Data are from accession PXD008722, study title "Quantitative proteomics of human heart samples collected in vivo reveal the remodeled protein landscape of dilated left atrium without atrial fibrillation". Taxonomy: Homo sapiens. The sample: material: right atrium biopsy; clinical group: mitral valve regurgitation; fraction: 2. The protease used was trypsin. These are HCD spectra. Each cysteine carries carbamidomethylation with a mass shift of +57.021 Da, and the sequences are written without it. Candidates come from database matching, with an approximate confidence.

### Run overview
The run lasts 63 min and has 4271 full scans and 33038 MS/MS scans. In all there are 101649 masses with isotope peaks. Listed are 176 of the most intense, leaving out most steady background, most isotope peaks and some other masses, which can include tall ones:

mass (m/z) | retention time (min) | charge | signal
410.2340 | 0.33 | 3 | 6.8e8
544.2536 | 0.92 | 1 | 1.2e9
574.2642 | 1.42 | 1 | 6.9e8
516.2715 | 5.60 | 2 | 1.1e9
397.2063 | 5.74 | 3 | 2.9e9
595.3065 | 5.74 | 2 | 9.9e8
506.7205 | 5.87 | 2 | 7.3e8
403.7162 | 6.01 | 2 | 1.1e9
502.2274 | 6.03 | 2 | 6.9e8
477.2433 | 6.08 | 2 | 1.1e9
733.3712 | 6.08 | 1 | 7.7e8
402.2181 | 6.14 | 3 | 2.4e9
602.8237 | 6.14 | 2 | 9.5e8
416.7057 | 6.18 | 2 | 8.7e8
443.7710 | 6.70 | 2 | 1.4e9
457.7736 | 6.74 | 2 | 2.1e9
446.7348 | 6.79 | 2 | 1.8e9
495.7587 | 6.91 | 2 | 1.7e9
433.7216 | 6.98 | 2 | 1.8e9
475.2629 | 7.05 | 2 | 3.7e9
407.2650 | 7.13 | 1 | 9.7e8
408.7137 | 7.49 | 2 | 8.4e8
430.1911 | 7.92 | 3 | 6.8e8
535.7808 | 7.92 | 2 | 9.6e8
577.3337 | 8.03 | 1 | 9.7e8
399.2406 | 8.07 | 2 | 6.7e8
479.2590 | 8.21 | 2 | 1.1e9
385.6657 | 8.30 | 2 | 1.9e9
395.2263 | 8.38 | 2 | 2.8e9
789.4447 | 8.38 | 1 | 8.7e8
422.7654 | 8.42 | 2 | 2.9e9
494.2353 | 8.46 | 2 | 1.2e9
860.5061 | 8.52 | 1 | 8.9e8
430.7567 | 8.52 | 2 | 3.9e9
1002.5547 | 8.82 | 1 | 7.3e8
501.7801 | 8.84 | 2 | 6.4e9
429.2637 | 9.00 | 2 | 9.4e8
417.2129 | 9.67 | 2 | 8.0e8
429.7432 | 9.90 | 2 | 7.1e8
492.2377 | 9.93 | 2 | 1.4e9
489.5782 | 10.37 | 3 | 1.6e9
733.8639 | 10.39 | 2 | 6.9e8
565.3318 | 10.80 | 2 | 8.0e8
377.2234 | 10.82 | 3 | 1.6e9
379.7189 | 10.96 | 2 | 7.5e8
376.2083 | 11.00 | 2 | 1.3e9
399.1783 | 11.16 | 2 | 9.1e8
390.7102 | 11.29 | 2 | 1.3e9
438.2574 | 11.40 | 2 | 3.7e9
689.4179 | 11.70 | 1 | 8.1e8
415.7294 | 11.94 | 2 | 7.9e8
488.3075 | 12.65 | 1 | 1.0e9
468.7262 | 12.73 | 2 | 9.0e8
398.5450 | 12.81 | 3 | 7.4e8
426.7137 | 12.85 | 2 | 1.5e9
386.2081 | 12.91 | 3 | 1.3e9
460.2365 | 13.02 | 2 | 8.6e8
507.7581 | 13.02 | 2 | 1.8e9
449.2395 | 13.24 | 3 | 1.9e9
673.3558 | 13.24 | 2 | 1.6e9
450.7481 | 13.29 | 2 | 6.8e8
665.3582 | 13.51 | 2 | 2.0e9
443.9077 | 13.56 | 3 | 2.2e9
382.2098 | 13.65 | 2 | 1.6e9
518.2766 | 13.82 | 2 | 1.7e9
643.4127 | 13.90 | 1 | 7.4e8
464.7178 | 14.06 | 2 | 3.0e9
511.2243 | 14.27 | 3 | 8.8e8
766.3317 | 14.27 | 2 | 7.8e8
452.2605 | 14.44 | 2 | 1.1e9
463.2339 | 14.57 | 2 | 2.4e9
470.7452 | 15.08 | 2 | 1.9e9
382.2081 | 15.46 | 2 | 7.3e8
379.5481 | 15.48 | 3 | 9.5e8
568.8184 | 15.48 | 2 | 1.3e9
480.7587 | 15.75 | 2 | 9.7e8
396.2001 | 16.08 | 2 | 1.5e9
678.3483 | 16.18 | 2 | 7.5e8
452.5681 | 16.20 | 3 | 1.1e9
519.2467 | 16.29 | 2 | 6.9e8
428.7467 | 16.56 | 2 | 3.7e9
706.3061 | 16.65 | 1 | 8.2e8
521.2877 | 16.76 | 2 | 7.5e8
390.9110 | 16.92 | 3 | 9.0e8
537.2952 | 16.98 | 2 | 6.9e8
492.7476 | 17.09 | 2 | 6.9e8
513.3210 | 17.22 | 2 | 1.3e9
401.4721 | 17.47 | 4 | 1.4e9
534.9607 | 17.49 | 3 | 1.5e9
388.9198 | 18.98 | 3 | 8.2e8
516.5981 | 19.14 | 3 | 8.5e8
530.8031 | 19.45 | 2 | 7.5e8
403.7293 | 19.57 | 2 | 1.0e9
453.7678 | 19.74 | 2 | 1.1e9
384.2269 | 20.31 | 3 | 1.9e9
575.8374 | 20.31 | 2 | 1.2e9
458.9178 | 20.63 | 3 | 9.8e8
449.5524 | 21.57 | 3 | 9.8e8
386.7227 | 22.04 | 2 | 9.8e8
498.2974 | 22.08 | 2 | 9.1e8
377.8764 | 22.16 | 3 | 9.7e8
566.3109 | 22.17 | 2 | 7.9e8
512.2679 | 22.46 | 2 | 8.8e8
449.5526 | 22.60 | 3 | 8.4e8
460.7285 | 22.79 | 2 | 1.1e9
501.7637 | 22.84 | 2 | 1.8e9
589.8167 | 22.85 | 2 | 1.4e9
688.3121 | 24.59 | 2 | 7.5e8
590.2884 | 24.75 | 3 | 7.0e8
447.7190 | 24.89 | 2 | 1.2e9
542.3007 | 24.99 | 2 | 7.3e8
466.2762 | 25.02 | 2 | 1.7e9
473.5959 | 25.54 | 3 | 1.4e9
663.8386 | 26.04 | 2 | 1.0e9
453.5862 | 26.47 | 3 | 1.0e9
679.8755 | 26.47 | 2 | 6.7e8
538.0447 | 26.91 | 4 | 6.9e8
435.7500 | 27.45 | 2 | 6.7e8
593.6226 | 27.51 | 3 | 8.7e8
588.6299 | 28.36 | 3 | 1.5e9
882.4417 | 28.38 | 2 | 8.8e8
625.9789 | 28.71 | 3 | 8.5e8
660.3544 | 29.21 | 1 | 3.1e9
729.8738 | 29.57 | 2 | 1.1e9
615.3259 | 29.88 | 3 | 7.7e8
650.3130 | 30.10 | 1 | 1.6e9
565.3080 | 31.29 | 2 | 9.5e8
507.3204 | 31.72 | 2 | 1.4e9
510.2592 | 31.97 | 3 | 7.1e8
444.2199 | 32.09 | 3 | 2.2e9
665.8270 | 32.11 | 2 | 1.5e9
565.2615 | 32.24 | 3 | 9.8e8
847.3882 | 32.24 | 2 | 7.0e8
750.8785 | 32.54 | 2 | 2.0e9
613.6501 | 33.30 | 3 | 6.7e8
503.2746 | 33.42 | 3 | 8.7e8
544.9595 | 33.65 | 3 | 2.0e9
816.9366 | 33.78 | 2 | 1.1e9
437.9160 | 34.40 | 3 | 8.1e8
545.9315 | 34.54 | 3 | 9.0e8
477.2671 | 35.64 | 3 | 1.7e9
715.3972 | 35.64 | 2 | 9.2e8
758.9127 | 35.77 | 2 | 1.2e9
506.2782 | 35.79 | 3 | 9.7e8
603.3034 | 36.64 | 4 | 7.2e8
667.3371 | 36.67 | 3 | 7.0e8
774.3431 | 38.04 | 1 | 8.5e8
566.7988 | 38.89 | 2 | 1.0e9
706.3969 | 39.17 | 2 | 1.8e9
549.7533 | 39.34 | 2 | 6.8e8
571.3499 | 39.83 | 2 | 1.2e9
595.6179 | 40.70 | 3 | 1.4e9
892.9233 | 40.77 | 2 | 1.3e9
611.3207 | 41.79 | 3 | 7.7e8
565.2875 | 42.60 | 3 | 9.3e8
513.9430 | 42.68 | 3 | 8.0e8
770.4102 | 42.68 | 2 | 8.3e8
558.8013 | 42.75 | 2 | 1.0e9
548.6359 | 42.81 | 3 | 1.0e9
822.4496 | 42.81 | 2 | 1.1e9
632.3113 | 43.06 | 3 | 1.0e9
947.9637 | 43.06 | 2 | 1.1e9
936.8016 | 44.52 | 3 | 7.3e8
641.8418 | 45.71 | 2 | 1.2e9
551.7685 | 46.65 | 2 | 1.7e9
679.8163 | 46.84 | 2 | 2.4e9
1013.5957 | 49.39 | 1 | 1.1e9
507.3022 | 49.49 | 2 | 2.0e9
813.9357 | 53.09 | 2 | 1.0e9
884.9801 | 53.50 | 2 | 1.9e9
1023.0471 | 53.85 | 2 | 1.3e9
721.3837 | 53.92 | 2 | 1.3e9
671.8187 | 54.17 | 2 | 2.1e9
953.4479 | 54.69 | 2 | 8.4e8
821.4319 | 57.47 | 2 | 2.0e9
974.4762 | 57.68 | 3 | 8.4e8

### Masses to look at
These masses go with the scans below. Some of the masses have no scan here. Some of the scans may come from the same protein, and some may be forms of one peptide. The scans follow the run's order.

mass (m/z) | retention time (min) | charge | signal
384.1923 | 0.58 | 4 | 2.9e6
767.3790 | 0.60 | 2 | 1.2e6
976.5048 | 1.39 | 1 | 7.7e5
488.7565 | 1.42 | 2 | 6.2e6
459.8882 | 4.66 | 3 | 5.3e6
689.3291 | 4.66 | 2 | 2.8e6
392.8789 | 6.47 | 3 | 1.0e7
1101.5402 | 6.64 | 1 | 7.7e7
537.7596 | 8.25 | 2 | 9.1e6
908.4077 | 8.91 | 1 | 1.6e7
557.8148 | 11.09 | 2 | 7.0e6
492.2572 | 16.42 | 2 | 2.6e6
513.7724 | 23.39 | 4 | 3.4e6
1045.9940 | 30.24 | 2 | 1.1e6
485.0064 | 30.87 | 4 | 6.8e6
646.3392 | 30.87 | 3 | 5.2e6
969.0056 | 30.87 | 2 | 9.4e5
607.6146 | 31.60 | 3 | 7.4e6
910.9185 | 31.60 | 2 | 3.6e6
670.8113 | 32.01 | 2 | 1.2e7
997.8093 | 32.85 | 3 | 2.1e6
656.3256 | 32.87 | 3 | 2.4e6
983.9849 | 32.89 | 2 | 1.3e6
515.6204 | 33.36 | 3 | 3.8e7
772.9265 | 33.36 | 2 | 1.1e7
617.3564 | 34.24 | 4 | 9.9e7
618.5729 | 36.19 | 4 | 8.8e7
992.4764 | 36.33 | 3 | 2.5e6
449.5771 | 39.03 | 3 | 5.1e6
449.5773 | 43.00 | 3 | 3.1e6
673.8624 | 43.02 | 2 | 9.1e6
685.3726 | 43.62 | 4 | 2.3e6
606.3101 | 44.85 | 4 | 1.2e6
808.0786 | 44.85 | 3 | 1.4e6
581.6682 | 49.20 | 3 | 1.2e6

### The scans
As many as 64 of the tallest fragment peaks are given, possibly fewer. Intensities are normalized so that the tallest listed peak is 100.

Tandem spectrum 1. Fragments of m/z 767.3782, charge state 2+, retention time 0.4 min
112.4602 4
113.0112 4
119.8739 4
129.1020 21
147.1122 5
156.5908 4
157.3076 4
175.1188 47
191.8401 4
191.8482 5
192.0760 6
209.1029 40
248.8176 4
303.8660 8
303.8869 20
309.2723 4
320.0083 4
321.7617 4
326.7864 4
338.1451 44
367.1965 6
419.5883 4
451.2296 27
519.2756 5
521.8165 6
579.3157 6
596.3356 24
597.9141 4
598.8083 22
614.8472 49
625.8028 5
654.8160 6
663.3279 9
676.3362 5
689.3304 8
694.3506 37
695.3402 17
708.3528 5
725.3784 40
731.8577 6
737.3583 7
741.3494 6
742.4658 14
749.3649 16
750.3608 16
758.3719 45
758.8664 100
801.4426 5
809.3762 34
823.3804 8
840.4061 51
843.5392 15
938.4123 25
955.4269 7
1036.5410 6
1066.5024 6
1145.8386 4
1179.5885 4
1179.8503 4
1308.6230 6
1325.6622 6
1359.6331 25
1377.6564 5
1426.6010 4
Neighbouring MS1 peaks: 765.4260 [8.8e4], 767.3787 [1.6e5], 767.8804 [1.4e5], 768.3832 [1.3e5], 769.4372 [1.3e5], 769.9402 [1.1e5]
Assigned peaks: 175.1188 y1, 209.1029 b2, 338.1451 b3, 451.2296 b4, 579.3157 b5, 596.3356 y4, 598.8083 y9^2+, 654.8160 y10-NH3^2+, 663.3279 y10^2+, 676.3362 b6-H2O, 694.3506 b6, 708.3528 y5-NH3, 725.3784 y5, 731.8577 y11^2+, 758.3719 prec-H2O^2+, 758.8664 prec-NH3^2+, 809.3762 b7, 823.3804 y6-NH3, 840.4061 y6, 938.4123 b8, 955.4269 y7, 1066.5024 y8-NH3, 1179.5885 y9-NH3, 1308.6230 y10-NH3, 1325.6622 y10, 1359.6331 b11
Plausible peptides:
* AHELKDDEHQRR 0.99
From: AFG1-like ATPase (AFG1L, Q8WV93)

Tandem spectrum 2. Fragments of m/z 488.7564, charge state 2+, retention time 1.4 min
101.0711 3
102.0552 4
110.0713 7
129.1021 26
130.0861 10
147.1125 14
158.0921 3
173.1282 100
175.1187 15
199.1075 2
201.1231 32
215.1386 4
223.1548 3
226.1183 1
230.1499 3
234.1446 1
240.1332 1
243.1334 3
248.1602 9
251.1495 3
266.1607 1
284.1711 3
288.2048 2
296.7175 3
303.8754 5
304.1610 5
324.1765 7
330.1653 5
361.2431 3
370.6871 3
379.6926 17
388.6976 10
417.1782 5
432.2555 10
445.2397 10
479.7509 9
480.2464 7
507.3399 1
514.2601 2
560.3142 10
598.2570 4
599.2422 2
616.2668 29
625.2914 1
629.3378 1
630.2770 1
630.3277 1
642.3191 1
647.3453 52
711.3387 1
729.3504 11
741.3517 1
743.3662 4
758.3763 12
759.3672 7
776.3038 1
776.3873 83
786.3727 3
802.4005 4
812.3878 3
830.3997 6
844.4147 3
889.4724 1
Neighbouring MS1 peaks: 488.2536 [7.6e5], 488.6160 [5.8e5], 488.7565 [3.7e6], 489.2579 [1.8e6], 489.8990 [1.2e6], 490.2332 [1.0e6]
Assigned peaks: 101.0711 Q immonium, 102.0552 E immonium, 158.0921 y1-NH3, 173.1282 a2, 175.1187 y1, 201.1231 b2, 215.1386 int(LE-CO), 243.1334 int(LE), 304.1610 y2, 324.1765 y5^2+, 330.1653 b3, 379.6926 y6-H2O^2+, 388.6976 y6^2+, 432.2555 y3, 445.2397 y7^2+, 479.7509 prec-H2O^2+, 480.2464 prec-NH3^2+, 560.3142 y4, 629.3378 y5-H2O, 647.3453 y5, 758.3763 y6-H2O, 759.3672 y6-NH3, 776.3873 y6, 802.4005 b7, 889.4724 y7
Plausible peptides:
* SLESQKER 0.99
From: Leucine carboxyl methyltransferase 1 (LCMT1, Q9UIC8)

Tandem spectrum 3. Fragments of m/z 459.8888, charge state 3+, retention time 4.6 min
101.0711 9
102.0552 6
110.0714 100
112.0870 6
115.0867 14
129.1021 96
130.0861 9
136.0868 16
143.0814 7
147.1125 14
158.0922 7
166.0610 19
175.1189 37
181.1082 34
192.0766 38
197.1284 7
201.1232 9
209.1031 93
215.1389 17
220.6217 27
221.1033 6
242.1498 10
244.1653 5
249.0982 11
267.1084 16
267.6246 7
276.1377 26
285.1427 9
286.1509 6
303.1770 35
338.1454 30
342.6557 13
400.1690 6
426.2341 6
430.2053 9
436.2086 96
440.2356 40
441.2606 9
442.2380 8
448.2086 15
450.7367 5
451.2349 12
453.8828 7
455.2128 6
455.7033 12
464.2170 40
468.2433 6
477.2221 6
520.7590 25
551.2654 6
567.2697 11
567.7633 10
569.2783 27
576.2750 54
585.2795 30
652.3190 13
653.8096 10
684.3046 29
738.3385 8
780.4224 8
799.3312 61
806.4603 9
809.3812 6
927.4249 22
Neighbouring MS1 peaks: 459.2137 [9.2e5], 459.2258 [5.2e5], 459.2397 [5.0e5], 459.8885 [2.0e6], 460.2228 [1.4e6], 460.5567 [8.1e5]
Relative to scan 1, this peptide measures about 156.10 Da lighter. Recurring here: scan 1's b2, b3, b7 and y1. Moved by the same mass, divided by the ion's charge: scan 1's y4 to 440.2356 (y3 here), y5 to 569.2783 (y4 here), y6 to 684.3046 (y5 here), y7 to 799.3312 (y6 here), y9^2+ to 520.7590 (y8^2+ here).
Assigned peaks: 101.0711 Q immonium, 102.0552 E immonium, 110.0714 H immonium, 112.0870 R-NH3 immonium, 158.0922 y1-NH3, 175.1189 y1, 181.1082 a2, 209.1031 b2, 220.6217 y3^2+, 249.0982 int(HE-H2O), 267.1084 int(HE), 276.1377 y4-H2O^2+, 285.1427 y4^2+, 286.1509 y2-NH3, 303.1770 y2, 338.1454 b3, 342.6557 y5^2+, 400.1690 y6^2+, 436.2086 y10^3+, 440.2356 y3, 453.8828 prec-H2O^3+, 455.2128 y7-H2O^2+, 455.7033 y7-NH3^2+, 464.2170 y7^2+, 520.7590 y8^2+, 551.2654 y4-H2O, 569.2783 y4, 576.2750 y9-H2O^2+, 585.2795 y9^2+, 653.8096 y10^2+, 684.3046 y5, 799.3312 y6, 809.3812 b7, 927.4249 y7
Plausible peptides:
* AHELKDDEHQR 0.99
From: AFG1-like ATPase (AFG1L, Q8WV93)

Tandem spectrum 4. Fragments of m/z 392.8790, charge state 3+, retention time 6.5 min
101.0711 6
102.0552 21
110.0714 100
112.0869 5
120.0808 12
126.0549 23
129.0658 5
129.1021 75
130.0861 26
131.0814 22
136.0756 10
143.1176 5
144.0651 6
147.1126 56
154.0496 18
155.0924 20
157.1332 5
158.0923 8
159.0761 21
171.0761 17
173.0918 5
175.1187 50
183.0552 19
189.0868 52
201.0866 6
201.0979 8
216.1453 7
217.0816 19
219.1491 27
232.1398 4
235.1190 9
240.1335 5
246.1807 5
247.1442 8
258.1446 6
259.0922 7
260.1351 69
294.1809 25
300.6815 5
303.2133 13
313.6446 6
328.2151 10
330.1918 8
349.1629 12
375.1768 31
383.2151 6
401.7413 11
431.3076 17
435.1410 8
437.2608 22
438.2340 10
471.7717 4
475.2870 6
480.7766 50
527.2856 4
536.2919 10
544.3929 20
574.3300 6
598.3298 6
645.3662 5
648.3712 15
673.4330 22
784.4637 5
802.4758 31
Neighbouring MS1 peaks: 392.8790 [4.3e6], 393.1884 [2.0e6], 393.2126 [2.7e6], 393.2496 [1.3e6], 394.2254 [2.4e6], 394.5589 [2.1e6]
Assigned peaks: 102.0552 E immonium, 112.0869 R-NH3 immonium, 158.0923 y1-NH3, 175.1187 y1, 189.0868 a2, 217.0816 b2, 303.2133 y2, 328.2151 y5-H2O^2+, 401.7413 y6^2+, 431.3076 y3, 437.2608 y7^2+, 471.7717 y8-H2O^2+, 480.7766 y8^2+, 536.2919 y9-H2O^2+, 544.3929 y4, 673.4330 y5, 784.4637 y6-H2O, 802.4758 y6
Plausible peptides:
* SESAEELKKR 0.99
From: Apolipoprotein L2 (APOL2, Q9BQE5)

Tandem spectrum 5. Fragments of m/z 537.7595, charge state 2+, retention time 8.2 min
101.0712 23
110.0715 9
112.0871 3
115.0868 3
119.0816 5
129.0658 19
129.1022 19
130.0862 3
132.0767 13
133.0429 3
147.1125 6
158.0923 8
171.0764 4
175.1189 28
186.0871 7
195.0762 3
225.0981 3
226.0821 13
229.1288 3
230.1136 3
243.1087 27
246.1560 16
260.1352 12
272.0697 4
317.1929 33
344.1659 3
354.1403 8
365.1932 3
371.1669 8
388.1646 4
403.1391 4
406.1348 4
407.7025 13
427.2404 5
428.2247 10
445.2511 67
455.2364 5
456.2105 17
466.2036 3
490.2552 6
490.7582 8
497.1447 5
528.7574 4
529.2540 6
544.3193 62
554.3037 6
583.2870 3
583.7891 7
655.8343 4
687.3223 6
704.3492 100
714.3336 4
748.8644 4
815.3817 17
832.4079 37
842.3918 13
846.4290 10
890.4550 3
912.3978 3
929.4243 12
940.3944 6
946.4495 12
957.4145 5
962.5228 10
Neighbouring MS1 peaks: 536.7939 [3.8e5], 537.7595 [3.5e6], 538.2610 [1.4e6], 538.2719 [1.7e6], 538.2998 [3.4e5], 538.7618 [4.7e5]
Assigned peaks: 101.0712 a2, 112.0871 R-NH3 immonium, 129.0658 b2, 133.0429 C(cam) immonium, 158.0923 y1-NH3, 175.1189 y1, 186.0871 int(AN), 225.0981 b3-H2O, 226.0821 b3-NH3, 229.1288 y2-NH3, 243.1087 b3, 246.1560 y2, 317.1929 y3, 344.1659 y6-NH3^2+, 354.1403 b4-NH3, 371.1669 b4, 388.1646 int(QCV), 403.1391 int(NQC), 427.2404 y4-H2O, 428.2247 y4-NH3, 445.2511 y4, 528.7574 prec-H2O^2+, 544.3193 y5, 687.3223 y6-NH3, 704.3492 y6, 815.3817 y7-NH3, 832.4079 y7, 929.4243 y8-NH3, 946.4495 y8
Plausible peptides:
* GANQCVQAAR 0.99
From: Ribokinase (RBKS, Q9H477)

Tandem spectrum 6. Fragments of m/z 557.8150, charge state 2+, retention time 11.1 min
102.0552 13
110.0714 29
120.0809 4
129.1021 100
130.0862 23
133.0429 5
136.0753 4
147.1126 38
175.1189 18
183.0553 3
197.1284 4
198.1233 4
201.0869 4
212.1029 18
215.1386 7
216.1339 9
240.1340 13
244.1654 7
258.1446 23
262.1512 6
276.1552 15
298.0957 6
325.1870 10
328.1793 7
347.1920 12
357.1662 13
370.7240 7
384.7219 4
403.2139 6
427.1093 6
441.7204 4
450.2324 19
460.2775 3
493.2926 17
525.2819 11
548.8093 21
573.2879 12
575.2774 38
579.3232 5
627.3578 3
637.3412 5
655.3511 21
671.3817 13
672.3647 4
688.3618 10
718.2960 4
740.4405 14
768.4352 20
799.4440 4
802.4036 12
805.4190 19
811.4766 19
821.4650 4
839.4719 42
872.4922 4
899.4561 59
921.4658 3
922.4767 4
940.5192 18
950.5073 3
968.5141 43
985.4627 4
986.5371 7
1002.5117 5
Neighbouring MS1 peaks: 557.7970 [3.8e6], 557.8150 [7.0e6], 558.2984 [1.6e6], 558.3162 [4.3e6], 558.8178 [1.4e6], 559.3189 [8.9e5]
Assigned peaks: 102.0552 a1, 129.1021 y1-H2O, 130.0862 y1-NH3, 147.1126 y1, 215.1386 a2, 258.1446 y2-H2O, 276.1552 y2, 328.1793 b5^2+, 347.1920 y3, 384.7219 b6^2+, 460.2775 y4, 493.2926 y8^2+, 548.8093 prec-H2O^2+, 627.3578 a5, 637.3412 b5-H2O, 655.3511 b5, 740.4405 a6, 768.4352 b6, 811.4766 a7, 821.4650 b7-H2O, 839.4719 b7, 872.4922 y7, 940.5192 a8, 950.5073 b8-H2O, 968.5141 b8
Plausible peptides:
* EIRQQLAEK 0.99
From: Splicing factor 3B subunit 1 (SF3B1, O75533)

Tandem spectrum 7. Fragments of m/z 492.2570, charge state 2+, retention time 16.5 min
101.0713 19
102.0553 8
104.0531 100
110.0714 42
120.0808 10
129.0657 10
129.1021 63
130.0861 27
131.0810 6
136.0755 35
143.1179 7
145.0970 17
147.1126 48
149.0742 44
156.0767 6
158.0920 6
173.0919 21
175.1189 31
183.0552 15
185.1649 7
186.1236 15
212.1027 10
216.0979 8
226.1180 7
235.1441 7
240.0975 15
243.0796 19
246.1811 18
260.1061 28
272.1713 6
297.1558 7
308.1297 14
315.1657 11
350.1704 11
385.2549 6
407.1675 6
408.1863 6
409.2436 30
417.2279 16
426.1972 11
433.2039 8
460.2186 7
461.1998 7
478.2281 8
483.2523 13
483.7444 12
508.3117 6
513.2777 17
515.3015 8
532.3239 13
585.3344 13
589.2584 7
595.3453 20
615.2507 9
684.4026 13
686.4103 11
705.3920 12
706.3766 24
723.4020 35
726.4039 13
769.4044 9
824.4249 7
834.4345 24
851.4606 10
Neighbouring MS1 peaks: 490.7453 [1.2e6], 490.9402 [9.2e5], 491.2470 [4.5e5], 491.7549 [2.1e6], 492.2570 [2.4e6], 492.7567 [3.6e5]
Assigned peaks: 101.0713 a1, 102.0553 E immonium, 110.0714 H immonium, 120.0808 F immonium, 158.0920 y1-NH3, 175.1189 y1, 240.0975 b2-H2O, 272.1713 y2, 385.2549 y3, 483.2523 prec-H2O^2+, 483.7444 prec-NH3^2+, 515.3015 y4-NH3, 532.3239 y4, 726.4039 y6
Plausible peptides:
* QEGHFLPR 0.95
From: Partitioning defective 3 homolog B (PARD3B, Q8TEW8)
Likely co-fragmented peptide: MQQSVYVK [z=2] - 147.1126 y1, 246.1811 y2, 260.1061 b2, 409.2436 y3, 508.3117 y4, 595.3453 y5, 723.4020 y6, 851.4606 y7

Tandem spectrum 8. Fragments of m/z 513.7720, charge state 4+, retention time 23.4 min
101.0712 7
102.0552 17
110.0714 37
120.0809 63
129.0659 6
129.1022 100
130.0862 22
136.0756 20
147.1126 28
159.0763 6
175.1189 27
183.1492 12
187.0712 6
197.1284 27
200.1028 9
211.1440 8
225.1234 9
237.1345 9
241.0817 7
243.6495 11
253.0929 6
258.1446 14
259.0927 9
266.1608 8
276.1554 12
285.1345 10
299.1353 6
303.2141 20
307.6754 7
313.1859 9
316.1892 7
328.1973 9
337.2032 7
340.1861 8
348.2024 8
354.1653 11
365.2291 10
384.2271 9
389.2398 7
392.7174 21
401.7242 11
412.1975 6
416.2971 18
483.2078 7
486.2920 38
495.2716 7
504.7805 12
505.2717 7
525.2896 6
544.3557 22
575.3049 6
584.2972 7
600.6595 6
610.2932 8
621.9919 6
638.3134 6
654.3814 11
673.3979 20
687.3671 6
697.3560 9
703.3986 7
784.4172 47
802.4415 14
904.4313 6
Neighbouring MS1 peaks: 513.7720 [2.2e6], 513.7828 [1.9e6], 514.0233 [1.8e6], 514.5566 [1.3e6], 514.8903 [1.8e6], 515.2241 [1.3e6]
Assigned peaks: 101.0712 Q immonium, 102.0552 E immonium, 110.0714 H immonium, 120.0809 F immonium, 129.1022 y1-H2O, 130.0862 y1-NH3, 147.1126 y1, 211.1440 b2-NH3, 243.6495 y4^2+, 258.1446 y2-H2O, 276.1554 y2, 299.1353 int(PSN), 313.1859 int(KPS), 340.1861 int(PLE), 348.2024 b3-NH3, 365.2291 b3, 389.2398 y3, 392.7174 y7^2+, 486.2920 y4, 495.2716 b4-NH3, 525.2896 y9^2+, 638.3134 y11-NH3^2+, 687.3671 y6, 697.3560 y12^2+, 784.4172 y7
Plausible peptides:
* KVHFFTQDHKPSNPLEK 0.99
From: Protein phosphatase 1A (PPM1A, P35813)

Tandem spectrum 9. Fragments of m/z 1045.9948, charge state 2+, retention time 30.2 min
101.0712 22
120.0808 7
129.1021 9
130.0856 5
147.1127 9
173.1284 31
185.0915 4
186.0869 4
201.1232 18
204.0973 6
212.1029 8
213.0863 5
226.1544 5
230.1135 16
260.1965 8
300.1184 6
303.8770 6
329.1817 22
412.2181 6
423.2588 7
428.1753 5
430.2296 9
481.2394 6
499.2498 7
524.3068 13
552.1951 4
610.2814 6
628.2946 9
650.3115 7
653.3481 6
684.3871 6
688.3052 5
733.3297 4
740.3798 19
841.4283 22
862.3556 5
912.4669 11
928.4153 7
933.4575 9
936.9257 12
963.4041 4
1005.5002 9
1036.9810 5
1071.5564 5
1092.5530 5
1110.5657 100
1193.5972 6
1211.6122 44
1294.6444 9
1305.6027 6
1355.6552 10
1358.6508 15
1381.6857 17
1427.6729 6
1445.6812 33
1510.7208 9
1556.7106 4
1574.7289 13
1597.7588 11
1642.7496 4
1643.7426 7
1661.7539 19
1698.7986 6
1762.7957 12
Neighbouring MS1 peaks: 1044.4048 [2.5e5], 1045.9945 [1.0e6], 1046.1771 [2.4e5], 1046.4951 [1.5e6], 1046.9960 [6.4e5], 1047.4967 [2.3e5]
Assigned peaks: 101.0712 Q immonium, 129.1021 y1-H2O, 130.0856 y1-NH3, 147.1127 y1, 173.1284 a2, 201.1232 b2, 212.1029 int(QT-H2O), 230.1135 int(QT), 260.1965 y2, 329.1817 b3, 412.2181 b4-H2O, 423.2588 y3, 430.2296 b4, 499.2498 b5-H2O, 524.3068 y4, 628.2946 b6-H2O, 653.3481 y5, 733.3297 b7, 740.3798 y6, 841.4283 y7, 862.3556 b8-H2O, 912.4669 y8, 936.9257 y17-H2O^2+, 963.4041 b9-H2O, 1036.9810 prec-H2O^2+, 1092.5530 y10-H2O, 1110.5657 y10, 1193.5972 y11-H2O, 1211.6122 y11, 1294.6444 y12-CH4SO, 1358.6508 y12, 1381.6857 y13-CH4SO, 1427.6729 y13-H2O, 1445.6812 y13, 1510.7208 y14-CH4SO, 1556.7106 y14-H2O, 1574.7289 y14, 1597.7588 y15-CH4SO, 1643.7426 y15-H2O, 1661.7539 y15, 1698.7986 y16-CH4SO, 1762.7957 y16
Plausible peptides:
* TVQTSESM[+15.9949]TPTATSETYLK 0.99
From: AFG1-like ATPase (AFG1L, Q8WV93)

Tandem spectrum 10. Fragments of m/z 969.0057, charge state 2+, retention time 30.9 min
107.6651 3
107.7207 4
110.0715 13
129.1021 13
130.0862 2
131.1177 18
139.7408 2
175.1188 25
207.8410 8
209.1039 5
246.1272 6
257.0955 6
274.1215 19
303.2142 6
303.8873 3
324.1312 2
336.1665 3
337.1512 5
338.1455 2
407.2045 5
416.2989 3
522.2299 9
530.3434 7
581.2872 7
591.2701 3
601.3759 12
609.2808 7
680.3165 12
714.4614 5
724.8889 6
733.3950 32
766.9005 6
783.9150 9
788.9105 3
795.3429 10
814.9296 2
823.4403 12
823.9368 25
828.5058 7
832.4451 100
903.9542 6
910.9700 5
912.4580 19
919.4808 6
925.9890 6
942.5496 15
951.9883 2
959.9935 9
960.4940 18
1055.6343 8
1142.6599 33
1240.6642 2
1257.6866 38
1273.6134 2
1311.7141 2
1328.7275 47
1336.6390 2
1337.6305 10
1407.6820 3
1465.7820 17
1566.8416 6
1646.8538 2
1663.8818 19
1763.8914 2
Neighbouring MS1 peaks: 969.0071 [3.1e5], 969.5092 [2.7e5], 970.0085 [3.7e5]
Assigned peaks: 110.0715 H immonium, 175.1188 y1, 209.1039 int(HA), 246.1272 a2, 274.1215 b2, 303.2142 y2, 324.1312 int(HAD), 336.1665 int(PTH), 407.2045 int(PTHA), 416.2989 y3, 522.2299 int(PTHAD), 530.3434 y4, 581.2872 a5, 591.2701 b5-H2O, 601.3759 y5, 609.2808 b5, 680.3165 b6, 714.4614 y6, 724.8889 y13-NH3^2+, 733.3950 y13^2+, 783.9150 y14^2+, 795.3429 b7, 823.4403 y15-H2O^2+, 823.9368 y15-NH3^2+, 828.5058 y7, 832.4451 y15^2+, 903.9542 y16-NH3^2+, 912.4580 y16^2+, 942.5496 y8, 959.9935 prec-H2O^2+, 960.4940 prec-NH3^2+, 1055.6343 y9, 1142.6599 y10, 1240.6642 y11-NH3, 1257.6866 y11, 1311.7141 y12-NH3, 1328.7275 y12, 1336.6390 b12, 1407.6820 b13, 1465.7820 y13, 1566.8416 y14, 1646.8538 y15-NH3, 1663.8818 y15
Plausible peptides:
* LCPTHADSLNNLANIKR 0.99
From: UDP-N-acetylglucosamine--peptide N-acetylglucosaminyltransferase 110 kDa subunit (OGT, O15294)

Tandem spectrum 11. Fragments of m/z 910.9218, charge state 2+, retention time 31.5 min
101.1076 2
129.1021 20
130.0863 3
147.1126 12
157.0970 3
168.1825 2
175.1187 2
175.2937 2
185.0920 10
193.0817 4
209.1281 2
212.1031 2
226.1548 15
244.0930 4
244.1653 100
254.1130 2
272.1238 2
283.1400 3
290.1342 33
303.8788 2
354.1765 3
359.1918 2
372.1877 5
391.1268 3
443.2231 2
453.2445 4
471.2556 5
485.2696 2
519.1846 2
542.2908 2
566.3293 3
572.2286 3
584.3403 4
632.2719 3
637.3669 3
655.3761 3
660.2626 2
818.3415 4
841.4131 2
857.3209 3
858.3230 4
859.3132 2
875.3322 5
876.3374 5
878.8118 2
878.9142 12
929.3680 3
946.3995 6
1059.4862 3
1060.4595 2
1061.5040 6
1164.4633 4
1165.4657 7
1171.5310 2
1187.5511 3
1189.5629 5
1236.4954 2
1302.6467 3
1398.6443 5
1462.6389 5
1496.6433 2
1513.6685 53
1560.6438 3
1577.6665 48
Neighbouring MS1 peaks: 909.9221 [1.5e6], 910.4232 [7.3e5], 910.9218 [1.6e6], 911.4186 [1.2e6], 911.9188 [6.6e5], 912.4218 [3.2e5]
Assigned peaks: 101.1076 K immonium, 129.1021 y1-H2O, 130.0863 y1-NH3, 147.1126 y1, 226.1548 y2-H2O, 244.0930 b3, 244.1653 y2, 359.1918 y3, 391.1268 b4, 519.1846 b5, 632.2719 b6, 841.4131 y6, 878.9142 prec-CH4SO^2+, 1061.5040 y8, 1189.5629 y9, 1302.6467 y10, 1398.6443 b12-CH4SO, 1462.6389 b12, 1513.6685 b13-CH4SO, 1560.6438 b13-NH3, 1577.6665 b13
Plausible peptides:
* DAGM[+15.9949]QLQGYRYYDPK 0.99
From: Aspartate aminotransferase, mitochondrial (GOT2, P00505)

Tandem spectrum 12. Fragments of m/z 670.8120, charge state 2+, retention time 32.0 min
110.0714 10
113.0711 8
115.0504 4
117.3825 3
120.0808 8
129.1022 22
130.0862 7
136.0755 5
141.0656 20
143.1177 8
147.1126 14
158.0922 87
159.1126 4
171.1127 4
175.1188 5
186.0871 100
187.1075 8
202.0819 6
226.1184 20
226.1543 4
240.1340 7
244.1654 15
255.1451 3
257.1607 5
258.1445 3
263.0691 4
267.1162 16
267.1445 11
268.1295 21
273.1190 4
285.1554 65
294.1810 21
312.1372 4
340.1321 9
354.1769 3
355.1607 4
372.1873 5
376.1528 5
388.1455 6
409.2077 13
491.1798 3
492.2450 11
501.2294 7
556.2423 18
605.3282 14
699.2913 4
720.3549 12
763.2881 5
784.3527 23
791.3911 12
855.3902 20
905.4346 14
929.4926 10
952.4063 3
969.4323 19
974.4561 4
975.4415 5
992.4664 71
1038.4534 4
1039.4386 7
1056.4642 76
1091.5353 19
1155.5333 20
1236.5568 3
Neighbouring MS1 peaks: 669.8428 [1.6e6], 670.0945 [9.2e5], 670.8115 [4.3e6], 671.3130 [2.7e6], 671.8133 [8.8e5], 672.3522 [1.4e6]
Assigned peaks: 120.0808 F immonium, 129.1022 y1-H2O, 130.0862 y1-NH3, 143.1177 int(AV-CO), 147.1126 y1, 158.0922 a2, 159.1126 int(VS-CO), 171.1127 int(AV), 186.0871 b2, 187.1075 int(VS), 202.0819 int(SN), 240.1340 int(AVS-H2O), 257.1607 a3, 258.1445 int(AVS), 263.0691 int(M[+15.9949]D), 267.1445 b3-H2O, 268.1295 b3-NH3, 273.1190 int(SNA), 285.1554 b3, 294.1810 y2, 354.1769 b4-H2O, 355.1607 b4-NH3, 372.1873 b4, 376.1528 int(DLM[+15.9949]), 388.1455 int(SNAD), 409.2077 y3, 491.1798 int(DLM[+15.9949]D), 492.2450 y4-CH4SO, 556.2423 y4, 605.3282 y5-CH4SO, 720.3549 y6-CH4SO, 784.3527 y6, 791.3911 y7-CH4SO, 855.3902 y7, 905.4346 y8-CH4SO, 952.4063 y8-NH3, 969.4323 y8, 992.4664 y9-CH4SO, 1038.4534 y9-H2O, 1039.4386 y9-NH3, 1056.4642 y9, 1091.5353 y10-CH4SO, 1155.5333 y10
Plausible peptides:
* NAVSNADLM[+15.9949]DFK 0.99
From: Natriuretic peptides A (NPPA, P01160)

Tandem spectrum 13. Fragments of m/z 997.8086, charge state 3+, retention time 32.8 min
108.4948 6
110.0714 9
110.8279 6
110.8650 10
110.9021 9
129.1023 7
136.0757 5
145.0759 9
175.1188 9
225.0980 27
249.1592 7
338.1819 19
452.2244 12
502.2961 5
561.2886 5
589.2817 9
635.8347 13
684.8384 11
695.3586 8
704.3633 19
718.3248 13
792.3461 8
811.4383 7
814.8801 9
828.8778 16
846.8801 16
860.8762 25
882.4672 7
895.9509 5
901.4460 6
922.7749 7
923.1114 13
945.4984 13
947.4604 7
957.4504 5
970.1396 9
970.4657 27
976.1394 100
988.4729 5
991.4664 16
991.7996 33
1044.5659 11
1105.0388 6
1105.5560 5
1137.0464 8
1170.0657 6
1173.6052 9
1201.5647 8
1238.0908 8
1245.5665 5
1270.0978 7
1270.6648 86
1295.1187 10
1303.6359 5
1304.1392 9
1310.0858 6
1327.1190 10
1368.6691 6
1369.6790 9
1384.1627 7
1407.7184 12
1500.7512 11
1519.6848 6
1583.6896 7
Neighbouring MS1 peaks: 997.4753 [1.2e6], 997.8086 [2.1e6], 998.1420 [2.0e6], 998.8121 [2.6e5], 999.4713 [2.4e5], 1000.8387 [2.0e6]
Assigned peaks: 110.0714 H immonium, 175.1188 y1, 225.0980 b2, 338.1819 b3, 452.2244 b4, 502.2961 y4, 561.2886 a5, 589.2817 b5, 635.8347 y11^2+, 695.3586 y12-H2O^2+, 704.3633 y12^2+, 718.3248 b6, 792.3461 b13^2+, 860.8762 b14^2+, 922.7749 y23^3+, 923.1114 y23^3+ 13C, 945.4984 y8, 957.4504 b8-H2O, 976.1394 prec-CH4SO^3+, 991.4664 prec-H2O^3+, 991.7996 prec-NH3^3+, 1044.5659 y9, 1105.0388 y19-CH4SO^2+, 1137.0464 y19^2+, 1173.6052 y10, 1201.5647 y20^2+, 1238.0908 y21-CH4SO^2+, 1270.0978 y21^2+, 1270.6648 y11, 1295.1187 y22-CH4SO^2+, 1327.1190 y22^2+, 1407.7184 y12, 1519.6848 b13-CH4SO, 1583.6896 b13
Plausible peptides:
* SHLNHEKEM[+15.9949]FAQDHPEVNSLEEVVR picked at isotope +1 0.99
From: NADP-dependent malic enzyme, mitochondrial (ME3, Q16798)

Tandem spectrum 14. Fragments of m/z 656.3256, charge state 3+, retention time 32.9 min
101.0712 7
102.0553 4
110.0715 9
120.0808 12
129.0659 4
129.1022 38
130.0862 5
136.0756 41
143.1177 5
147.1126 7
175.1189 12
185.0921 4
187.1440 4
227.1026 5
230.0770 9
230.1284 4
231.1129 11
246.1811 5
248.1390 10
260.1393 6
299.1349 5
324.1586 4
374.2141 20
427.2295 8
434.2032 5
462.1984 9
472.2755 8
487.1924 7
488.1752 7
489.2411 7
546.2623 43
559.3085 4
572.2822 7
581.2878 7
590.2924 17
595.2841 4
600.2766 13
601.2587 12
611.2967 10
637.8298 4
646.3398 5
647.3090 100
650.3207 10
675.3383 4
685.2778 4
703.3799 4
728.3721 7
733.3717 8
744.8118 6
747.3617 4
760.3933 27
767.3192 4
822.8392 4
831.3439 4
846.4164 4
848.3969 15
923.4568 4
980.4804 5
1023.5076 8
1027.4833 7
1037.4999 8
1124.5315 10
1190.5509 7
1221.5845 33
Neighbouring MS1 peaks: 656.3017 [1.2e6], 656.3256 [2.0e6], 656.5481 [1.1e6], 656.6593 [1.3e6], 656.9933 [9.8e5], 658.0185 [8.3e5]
Assigned peaks: 101.0712 a1, 120.0808 F immonium, 136.0756 Y immonium, 175.1189 y1, 185.0921 int(PS), 230.0770 int(DN), 248.1390 a2, 299.1349 int(PSGG), 324.1586 y6^2+, 374.2141 y3, 462.1984 int(PSGGY), 487.1924 b4-H2O, 488.1752 b4-NH3, 489.2411 y4, 546.2623 y5, 595.2841 b11-H2O^2+, 600.2766 b5-H2O, 601.2587 b5-NH3, 611.2967 y12^2+, 647.3090 y6, 650.3207 prec-H2O^3+, 675.3383 y13^2+, 728.3721 b6-H2O, 760.3933 y7, 846.4164 y16^2+, 923.4568 y8, 980.4804 y9, 1027.4833 b10-NH3, 1037.4999 y10, 1124.5315 y11, 1190.5509 b11-NH3, 1221.5845 y12
Plausible peptides:
* QFDNLKPSGGYITGDQAR 0.99
From: Intersectin-2 (ITSN2, Q9NZM3)

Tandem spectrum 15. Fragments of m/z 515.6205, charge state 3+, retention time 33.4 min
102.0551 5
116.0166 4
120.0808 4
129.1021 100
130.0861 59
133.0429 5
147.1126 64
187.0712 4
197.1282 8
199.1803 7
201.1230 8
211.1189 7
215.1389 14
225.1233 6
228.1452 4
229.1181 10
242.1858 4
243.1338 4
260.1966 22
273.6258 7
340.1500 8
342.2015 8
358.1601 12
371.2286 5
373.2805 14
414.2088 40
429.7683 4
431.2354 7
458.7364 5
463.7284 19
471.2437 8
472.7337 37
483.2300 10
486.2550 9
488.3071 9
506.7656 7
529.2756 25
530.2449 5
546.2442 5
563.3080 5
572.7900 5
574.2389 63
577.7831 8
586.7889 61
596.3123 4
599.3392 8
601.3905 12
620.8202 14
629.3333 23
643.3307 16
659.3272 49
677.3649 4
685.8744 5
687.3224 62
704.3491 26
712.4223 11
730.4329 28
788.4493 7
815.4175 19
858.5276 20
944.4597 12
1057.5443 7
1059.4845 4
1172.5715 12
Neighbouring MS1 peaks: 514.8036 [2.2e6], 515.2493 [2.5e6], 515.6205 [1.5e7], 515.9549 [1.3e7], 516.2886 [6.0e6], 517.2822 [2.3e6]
Assigned peaks: 102.0551 E immonium, 129.1021 y1-H2O, 130.0861 y1-NH3, 133.0429 C(cam) immonium, 147.1126 y1, 187.0712 int(AD), 201.1230 int(ID-CO), 211.1189 b2-NH3, 215.1389 int(EI-CO), 225.1233 int(EI-H2O), 228.1452 b2, 229.1181 int(ID), 242.1858 y2-H2O, 243.1338 int(EI), 260.1966 y2, 340.1500 int(EID-H2O), 342.2015 int(IDL), 358.1601 int(EID), 371.2286 int(IKE), 373.2805 y3, 414.2088 b4, 429.7683 y7^2+, 463.7284 b8-H2O^2+, 471.2437 int(EIDL), 472.7337 b8^2+, 486.2550 int(KEID), 488.3071 y4, 529.2756 b9^2+, 546.2442 a5, 574.2389 b5, 577.7831 b10-H2O^2+, 586.7889 b10^2+, 601.3905 y5, 643.3307 b11^2+, 659.3272 a6, 687.3224 b6, 712.4223 y6-H2O, 730.4329 y6, 815.4175 b7, 858.5276 y7, 944.4597 b8, 1057.5443 b9, 1172.5715 b10
Plausible peptides:
* ARADCIKEIDLLK 0.99
From: Serine/threonine-protein kinase Nek7 (NEK7, Q8TDX7)

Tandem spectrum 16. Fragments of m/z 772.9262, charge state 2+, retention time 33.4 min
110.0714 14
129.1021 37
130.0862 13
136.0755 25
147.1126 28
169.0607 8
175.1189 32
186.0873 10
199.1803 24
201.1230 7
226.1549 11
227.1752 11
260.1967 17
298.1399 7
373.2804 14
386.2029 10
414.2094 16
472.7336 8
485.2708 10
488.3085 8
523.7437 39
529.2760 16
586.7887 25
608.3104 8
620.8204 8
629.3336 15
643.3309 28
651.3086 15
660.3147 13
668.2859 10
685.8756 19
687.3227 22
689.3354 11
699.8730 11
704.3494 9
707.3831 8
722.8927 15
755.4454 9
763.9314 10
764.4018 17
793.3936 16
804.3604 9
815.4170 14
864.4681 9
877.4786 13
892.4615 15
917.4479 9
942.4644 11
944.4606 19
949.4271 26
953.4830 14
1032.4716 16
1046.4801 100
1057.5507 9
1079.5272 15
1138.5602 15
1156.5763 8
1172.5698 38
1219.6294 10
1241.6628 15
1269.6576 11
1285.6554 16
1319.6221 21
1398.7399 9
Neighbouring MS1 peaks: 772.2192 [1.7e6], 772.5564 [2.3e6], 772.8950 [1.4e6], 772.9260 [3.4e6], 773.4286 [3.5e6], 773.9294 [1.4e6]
The same neutral mass as scan 15, in a different charge state and at about the same time. Shared peaks include scan 15's b9^2+, b10, b10^2+, b11^2+, y1, y2, y3 and y4.
Assigned peaks: 129.1021 y1-H2O, 130.0862 y1-NH3, 147.1126 y1, 260.1967 y2, 373.2804 y3, 414.2094 b4, 472.7336 b8^2+, 488.3085 y4, 529.2760 b9^2+, 586.7887 b10^2+, 643.3309 b11^2+, 687.3227 b6, 699.8730 b12^2+, 815.4170 b7, 944.4606 b8, 1057.5507 b9, 1172.5698 b10, 1285.6554 b11, 1398.7399 b12
Plausible peptides:
* ARADCIKEIDLLK 0.99
From: Serine/threonine-protein kinase Nek7 (NEK7, Q8TDX7)

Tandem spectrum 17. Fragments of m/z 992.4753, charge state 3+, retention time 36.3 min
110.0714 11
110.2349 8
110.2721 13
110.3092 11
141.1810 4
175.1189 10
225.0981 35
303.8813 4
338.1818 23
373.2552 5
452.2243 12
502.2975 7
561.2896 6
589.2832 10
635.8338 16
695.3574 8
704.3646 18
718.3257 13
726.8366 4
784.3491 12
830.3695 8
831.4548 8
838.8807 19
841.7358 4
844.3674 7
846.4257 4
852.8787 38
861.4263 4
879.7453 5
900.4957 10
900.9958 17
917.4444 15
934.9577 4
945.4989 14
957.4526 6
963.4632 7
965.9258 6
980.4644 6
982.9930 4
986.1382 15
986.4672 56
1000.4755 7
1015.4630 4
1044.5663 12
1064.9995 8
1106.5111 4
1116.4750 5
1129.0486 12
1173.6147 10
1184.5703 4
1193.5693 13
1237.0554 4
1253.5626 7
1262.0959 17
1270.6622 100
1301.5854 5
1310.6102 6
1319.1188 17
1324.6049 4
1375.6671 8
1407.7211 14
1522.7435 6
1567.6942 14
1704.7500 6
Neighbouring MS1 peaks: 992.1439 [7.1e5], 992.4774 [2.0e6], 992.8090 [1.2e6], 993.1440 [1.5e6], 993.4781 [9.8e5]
Assigned peaks: 110.0714 H immonium, 175.1189 y1, 225.0981 b2, 338.1818 b3, 373.2552 y3, 452.2243 b4, 502.2975 y4, 561.2896 a5, 589.2832 b5, 635.8338 y11^2+, 695.3574 y12-H2O^2+, 704.3646 y12^2+, 718.3257 b6, 726.8366 b12^2+, 784.3491 b13^2+, 831.4548 y7, 844.3674 b14-NH3^2+, 846.4257 b7, 852.8787 b14^2+, 861.4263 y15^2+, 879.7453 y22^3+, 917.4444 y23^3+, 934.9577 y16^2+, 945.4989 y8, 957.4526 b8-H2O, 965.9258 b16^2+, 986.1382 prec-H2O^3+, 986.4672 prec-NH3^3+, 1000.4755 y17^2+, 1015.4630 b17^2+, 1044.5663 y9, 1064.9995 y18^2+, 1106.5111 b9, 1129.0486 y19^2+, 1173.6147 y10, 1184.5703 y20-H2O^2+, 1193.5693 y20^2+, 1237.0554 b21^2+, 1253.5626 b10, 1262.0959 y21^2+, 1270.6622 y11, 1301.5854 b22^2+, 1310.6102 y22-NH3^2+, 1319.1188 y22^2+, 1324.6049 b11, 1375.6671 y23^2+, 1407.7211 y12, 1522.7435 y13, 1567.6942 b13, 1704.7500 b14
Plausible peptides:
* SHLNHEKEMFAQDHPEVNSLEEVVR picked at isotope +1 0.99
From: NADP-dependent malic enzyme, mitochondrial (ME3, Q16798)

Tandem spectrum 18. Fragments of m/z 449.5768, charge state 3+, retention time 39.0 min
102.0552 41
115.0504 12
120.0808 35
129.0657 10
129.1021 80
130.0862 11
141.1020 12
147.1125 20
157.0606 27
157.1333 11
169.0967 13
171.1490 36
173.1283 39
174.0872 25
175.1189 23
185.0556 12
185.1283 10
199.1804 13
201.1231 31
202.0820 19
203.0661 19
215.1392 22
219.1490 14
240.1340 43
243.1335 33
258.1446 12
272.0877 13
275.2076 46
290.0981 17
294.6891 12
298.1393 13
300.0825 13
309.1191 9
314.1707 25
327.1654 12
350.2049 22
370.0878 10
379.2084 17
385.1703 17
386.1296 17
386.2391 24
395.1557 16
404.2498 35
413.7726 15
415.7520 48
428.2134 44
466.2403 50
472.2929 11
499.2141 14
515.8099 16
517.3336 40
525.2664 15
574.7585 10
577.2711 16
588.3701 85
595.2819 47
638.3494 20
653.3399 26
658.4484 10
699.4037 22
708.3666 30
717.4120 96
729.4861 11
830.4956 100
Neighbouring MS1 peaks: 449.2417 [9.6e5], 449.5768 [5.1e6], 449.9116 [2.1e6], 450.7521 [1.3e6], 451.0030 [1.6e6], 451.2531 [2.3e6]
Assigned peaks: 102.0552 E immonium, 129.1021 y1-H2O, 130.0862 y1-NH3, 147.1125 y1, 174.0872 a2, 185.0556 b2-NH3, 202.0820 b2, 272.0877 int(SDS-H2O), 275.2076 y2, 290.0981 int(SDS), 294.6891 y5^2+, 300.0825 b3-NH3, 314.1707 int(LEA), 350.2049 y6-H2O^2+, 386.1296 b4-H2O, 386.2391 y3-H2O, 404.2498 y3, 415.7520 y7^2+, 472.2929 y8^2+, 499.2141 b5-H2O, 515.8099 y9^2+, 517.3336 y4, 588.3701 y5, 699.4037 y6-H2O, 717.4120 y6, 830.4956 y7
Plausible peptides:
* NSDSILEAIQ[+0.9840]KK 0.99
From: NADH dehydrogenase [ubiquinone] flavoprotein 2, mitochondrial (NDUFV2, P19404)

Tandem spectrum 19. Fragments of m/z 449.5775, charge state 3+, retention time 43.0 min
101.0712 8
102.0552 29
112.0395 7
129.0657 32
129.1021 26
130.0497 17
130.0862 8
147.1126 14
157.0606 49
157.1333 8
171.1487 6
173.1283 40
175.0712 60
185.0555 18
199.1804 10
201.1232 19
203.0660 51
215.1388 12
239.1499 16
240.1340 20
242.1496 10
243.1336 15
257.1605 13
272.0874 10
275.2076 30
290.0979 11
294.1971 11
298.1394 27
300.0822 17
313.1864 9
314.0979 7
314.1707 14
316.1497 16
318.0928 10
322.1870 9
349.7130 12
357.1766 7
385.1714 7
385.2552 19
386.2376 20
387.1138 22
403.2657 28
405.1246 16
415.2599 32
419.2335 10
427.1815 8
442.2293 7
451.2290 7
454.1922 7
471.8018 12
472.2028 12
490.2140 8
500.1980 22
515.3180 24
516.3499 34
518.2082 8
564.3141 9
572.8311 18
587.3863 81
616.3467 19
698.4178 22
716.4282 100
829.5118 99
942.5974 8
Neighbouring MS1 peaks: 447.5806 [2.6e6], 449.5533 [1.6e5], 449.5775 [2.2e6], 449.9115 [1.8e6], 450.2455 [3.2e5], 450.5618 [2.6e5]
Assigned peaks: 101.0712 Q immonium, 102.0552 E immonium, 129.1021 y1-H2O, 130.0862 y1-NH3, 147.1126 y1, 173.1283 int(SI-CO), 175.0712 a2, 185.0555 b2-H2O, 201.1232 int(SI), 203.0660 b2, 215.1388 int(LE-CO), 242.1496 int(IQ), 243.1336 int(LE), 257.1605 int(QK), 275.2076 y2, 290.0979 a3, 294.1971 y5^2+, 298.1394 int(DSI-H2O), 300.0822 b3-H2O, 313.1864 int(AIQ), 314.1707 int(LEA), 316.1497 int(DSI), 318.0928 b3, 349.7130 y6-H2O^2+, 385.2552 y3-H2O, 386.2376 y3-NH3, 387.1138 b4-H2O, 403.2657 y3, 405.1246 b4, 415.2599 y7^2+, 442.2293 int(EAIQ), 471.8018 y8^2+, 490.2140 a5, 500.1980 b5-H2O, 515.3180 y9^2+, 516.3499 y4, 518.2082 b5, 564.3141 y10-NH3^2+, 572.8311 y10^2+, 587.3863 y5, 616.3467 y11^2+, 698.4178 y6-H2O, 716.4282 y6, 829.5118 y7, 942.5974 y8
Plausible peptides:
* N[+0.9840]SDSILEAIQKK 0.99
From: NADH dehydrogenase [ubiquinone] flavoprotein 2, mitochondrial (NDUFV2, P19404)

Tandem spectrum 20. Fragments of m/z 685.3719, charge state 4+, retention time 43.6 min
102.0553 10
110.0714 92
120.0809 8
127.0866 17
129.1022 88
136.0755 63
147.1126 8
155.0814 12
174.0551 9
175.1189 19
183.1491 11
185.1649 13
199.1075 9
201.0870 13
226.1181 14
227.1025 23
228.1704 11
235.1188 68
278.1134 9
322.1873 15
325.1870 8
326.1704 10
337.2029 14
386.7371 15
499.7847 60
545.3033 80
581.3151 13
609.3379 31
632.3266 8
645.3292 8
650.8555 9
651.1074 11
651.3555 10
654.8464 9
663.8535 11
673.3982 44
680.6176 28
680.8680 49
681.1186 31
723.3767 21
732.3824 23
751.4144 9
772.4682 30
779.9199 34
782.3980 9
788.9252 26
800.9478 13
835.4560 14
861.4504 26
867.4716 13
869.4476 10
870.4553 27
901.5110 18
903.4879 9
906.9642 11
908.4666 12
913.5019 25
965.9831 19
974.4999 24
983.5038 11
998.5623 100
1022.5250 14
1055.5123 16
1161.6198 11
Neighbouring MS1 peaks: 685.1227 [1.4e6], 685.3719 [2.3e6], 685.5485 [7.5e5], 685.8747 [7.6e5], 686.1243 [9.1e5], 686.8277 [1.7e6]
Assigned peaks: 102.0553 E immonium, 110.0714 H immonium, 136.0755 Y immonium, 175.1189 y1, 199.1075 int(PE-CO), 227.1025 int(PE), 228.1704 int(VK), 235.1188 b2, 326.1704 int(PEV), 337.2029 y6^2+, 386.7371 y7^2+, 499.7847 y9^2+, 545.3033 y5, 581.3151 y10^2+, 632.3266 b11^2+, 650.8555 y23^4+, 651.1074 y23^4+ 13C, 651.3555 y23^4+ 13C2, 673.3982 y6, 680.6176 prec-H2O^4+, 680.8680 prec-NH3^4+, 681.1186 prec-NH3^4+ 13C, 723.3767 b13-H2O^2+, 732.3824 b13^2+, 772.4682 y7, 779.9199 b14-H2O^2+, 788.9252 b14^2+, 861.4504 b15-H2O^2+, 867.4716 y23^3+, 870.4553 b15^2+, 901.5110 y8, 974.4999 b17-H2O^2+, 983.5038 b17^2+, 998.5623 y9, 1161.6198 y10
Plausible peptides:
* HPSTNSLLREQISLYPEVKGEIAR picked at isotope +1 0.90
From: NADH dehydrogenase [ubiquinone] 1 alpha subcomplex assembly factor 4 (NDUFAF4, Q9P032)

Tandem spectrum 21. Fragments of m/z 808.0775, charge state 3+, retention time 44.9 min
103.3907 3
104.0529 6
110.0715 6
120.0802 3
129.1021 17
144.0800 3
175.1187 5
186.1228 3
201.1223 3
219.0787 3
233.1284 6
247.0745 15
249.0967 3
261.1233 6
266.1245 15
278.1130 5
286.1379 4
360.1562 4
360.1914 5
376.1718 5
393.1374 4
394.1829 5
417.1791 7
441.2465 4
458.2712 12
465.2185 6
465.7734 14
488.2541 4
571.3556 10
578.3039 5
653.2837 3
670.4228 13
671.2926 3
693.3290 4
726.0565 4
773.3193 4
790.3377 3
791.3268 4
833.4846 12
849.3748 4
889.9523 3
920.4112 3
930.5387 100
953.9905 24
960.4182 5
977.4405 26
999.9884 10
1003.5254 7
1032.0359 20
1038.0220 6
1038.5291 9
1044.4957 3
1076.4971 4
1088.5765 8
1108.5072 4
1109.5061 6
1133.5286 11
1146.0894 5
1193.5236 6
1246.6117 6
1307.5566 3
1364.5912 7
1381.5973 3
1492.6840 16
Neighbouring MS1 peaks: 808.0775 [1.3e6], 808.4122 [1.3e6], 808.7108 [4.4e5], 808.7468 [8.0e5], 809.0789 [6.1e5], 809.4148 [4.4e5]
Assigned peaks: 104.0529 M immonium, 175.1187 y1, 186.1228 int(GK), 219.0787 a2, 233.1284 int(PY-CO), 247.0745 b2, 261.1233 int(PY), 286.1379 int(N[+0.9840]LG), 360.1562 b3, 360.1914 int(PYV), 417.1791 b4, 441.2465 y4-NH3, 458.2712 y4, 465.7734 y8^2+, 571.3556 y5, 670.4228 y6, 726.0565 y20^3+, 790.3377 b8-NH3, 833.4846 y7, 930.5387 y8, 953.9905 y17^2+, 1003.5254 y18^2+, 1032.0359 y19^2+, 1088.5765 y20^2+, 1146.0894 y21^2+, 1193.5236 b11, 1307.5566 b12, 1364.5912 b13, 1492.6840 b14
Plausible peptides:
* MN[+0.9840]LGVGAYRDDNGKPYVLPSVR 0.99
From: Aspartate aminotransferase, mitochondrial (GOT2, P00505)

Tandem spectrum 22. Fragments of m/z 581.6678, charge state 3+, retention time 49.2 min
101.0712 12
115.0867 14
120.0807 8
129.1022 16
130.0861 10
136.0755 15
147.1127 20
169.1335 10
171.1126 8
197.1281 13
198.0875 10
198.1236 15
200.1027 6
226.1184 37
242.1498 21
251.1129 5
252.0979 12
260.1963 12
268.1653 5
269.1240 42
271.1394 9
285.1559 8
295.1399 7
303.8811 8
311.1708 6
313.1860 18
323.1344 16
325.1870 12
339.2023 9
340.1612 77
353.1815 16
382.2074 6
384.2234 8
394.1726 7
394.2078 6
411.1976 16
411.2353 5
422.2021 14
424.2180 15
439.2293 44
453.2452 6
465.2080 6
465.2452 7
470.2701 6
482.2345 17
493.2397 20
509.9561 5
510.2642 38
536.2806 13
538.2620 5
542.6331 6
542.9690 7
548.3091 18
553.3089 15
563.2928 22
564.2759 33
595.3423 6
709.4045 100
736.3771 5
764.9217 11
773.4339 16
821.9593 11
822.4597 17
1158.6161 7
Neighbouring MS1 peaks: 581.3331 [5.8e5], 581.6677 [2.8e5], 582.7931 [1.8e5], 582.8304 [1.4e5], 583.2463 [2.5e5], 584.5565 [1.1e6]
Assigned peaks: 101.0712 Q immonium, 129.1022 y1-H2O, 130.0861 y1-NH3, 136.0755 Y immonium, 147.1127 y1, 169.1335 a2, 197.1281 b2, 260.1963 y2, 325.1870 b3, 548.3091 y14^3+, 595.3423 y5, 709.4045 y12^2+, 764.9217 y13-NH3^2+, 773.4339 y13^2+, 821.9593 y14^2+, 822.4597 y14^2+ 13C
Plausible peptides:
* VPQPERLDLVYTALK picked at isotope +1 0.90
From: Rho family-interacting cell polarization regulator 1 (RIPOR1, Q6ZS17)

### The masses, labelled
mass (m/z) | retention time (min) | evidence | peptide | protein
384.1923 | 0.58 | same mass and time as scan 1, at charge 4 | AHELKDDEHQRR | AFG1L
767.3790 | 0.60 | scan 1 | AHELKDDEHQRR | AFG1L
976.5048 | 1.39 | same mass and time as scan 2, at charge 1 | SLESQKER | LCMT1
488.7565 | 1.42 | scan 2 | SLESQKER | LCMT1
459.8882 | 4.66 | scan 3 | AHELKDDEHQR | AFG1L
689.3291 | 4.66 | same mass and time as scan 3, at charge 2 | AHELKDDEHQR | AFG1L
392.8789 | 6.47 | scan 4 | SESAEELKKR | APOL2
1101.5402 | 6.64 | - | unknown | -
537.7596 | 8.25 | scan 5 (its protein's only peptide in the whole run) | GANQCVQAAR | RBKS (rests on one peptide)
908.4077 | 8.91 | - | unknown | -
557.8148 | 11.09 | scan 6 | EIRQQLAEK | SF3B1
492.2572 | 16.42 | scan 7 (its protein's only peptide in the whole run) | QEGHFLPR | PARD3B (rests on one peptide)
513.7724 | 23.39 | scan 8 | KVHFFTQDHKPSNPLEK | PPM1A
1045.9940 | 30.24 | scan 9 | TVQTSESM[+15.9949]TPTATSETYLK | AFG1L
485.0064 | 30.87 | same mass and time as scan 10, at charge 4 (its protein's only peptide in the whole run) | LCPTHADSLNNLANIKR | OGT (rests on one peptide)
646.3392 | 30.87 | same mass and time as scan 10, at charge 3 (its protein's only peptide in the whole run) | LCPTHADSLNNLANIKR | OGT (rests on one peptide)
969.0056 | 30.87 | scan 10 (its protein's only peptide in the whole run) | LCPTHADSLNNLANIKR | OGT (rests on one peptide)
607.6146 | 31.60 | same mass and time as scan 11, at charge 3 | DAGM[+15.9949]QLQGYRYYDPK | GOT2
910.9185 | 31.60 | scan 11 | DAGM[+15.9949]QLQGYRYYDPK | GOT2
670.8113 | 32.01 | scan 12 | NAVSNADLM[+15.9949]DFK | NPPA
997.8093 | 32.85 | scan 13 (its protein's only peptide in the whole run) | SHLNHEKEM[+15.9949]FAQDHPEVNSLEEVVR picked at isotope +1 | ME3 (rests on one peptide)
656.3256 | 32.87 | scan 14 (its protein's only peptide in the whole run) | QFDNLKPSGGYITGDQAR | ITSN2 (rests on one peptide)
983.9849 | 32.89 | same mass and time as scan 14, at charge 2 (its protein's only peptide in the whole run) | QFDNLKPSGGYITGDQAR | ITSN2 (rests on one peptide)
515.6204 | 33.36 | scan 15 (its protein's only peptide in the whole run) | ARADCIKEIDLLK | NEK7 (rests on one peptide)
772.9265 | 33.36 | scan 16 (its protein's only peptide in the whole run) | ARADCIKEIDLLK | NEK7 (rests on one peptide)
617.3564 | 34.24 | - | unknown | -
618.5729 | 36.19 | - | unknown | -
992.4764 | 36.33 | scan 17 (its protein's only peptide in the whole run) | SHLNHEKEMFAQDHPEVNSLEEVVR picked at isotope +1 | ME3 (rests on one peptide)
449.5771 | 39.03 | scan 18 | NSDSILEAIQ[+0.9840]KK | NDUFV2
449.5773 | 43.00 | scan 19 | N[+0.9840]SDSILEAIQKK | NDUFV2
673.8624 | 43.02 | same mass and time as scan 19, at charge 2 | N[+0.9840]SDSILEAIQKK | NDUFV2
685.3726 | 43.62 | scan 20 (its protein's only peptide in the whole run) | HPSTNSLLREQISLYPEVKGEIAR picked at isotope +1 | NDUFAF4 (rests on one peptide)
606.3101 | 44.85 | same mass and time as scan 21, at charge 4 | MN[+0.9840]LGVGAYRDDNGKPYVLPSVR | GOT2
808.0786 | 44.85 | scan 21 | MN[+0.9840]LGVGAYRDDNGKPYVLPSVR | GOT2
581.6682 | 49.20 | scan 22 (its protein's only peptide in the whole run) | VPQPERLDLVYTALK picked at isotope +1 | RIPOR1 (rests on one peptide)

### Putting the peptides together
- Scans 1, 3 and 9: 3 peptides of AFG1-like ATPase (AFG1L, Q8WV93). These scans cover residues 49-67 and 85-96 of its 481 residues.
- Scans 11 and 21: 2 peptides of Aspartate aminotransferase, mitochondrial (GOT2, P00505). These scans cover residues 60-81 and 171-185 of its 430 residues.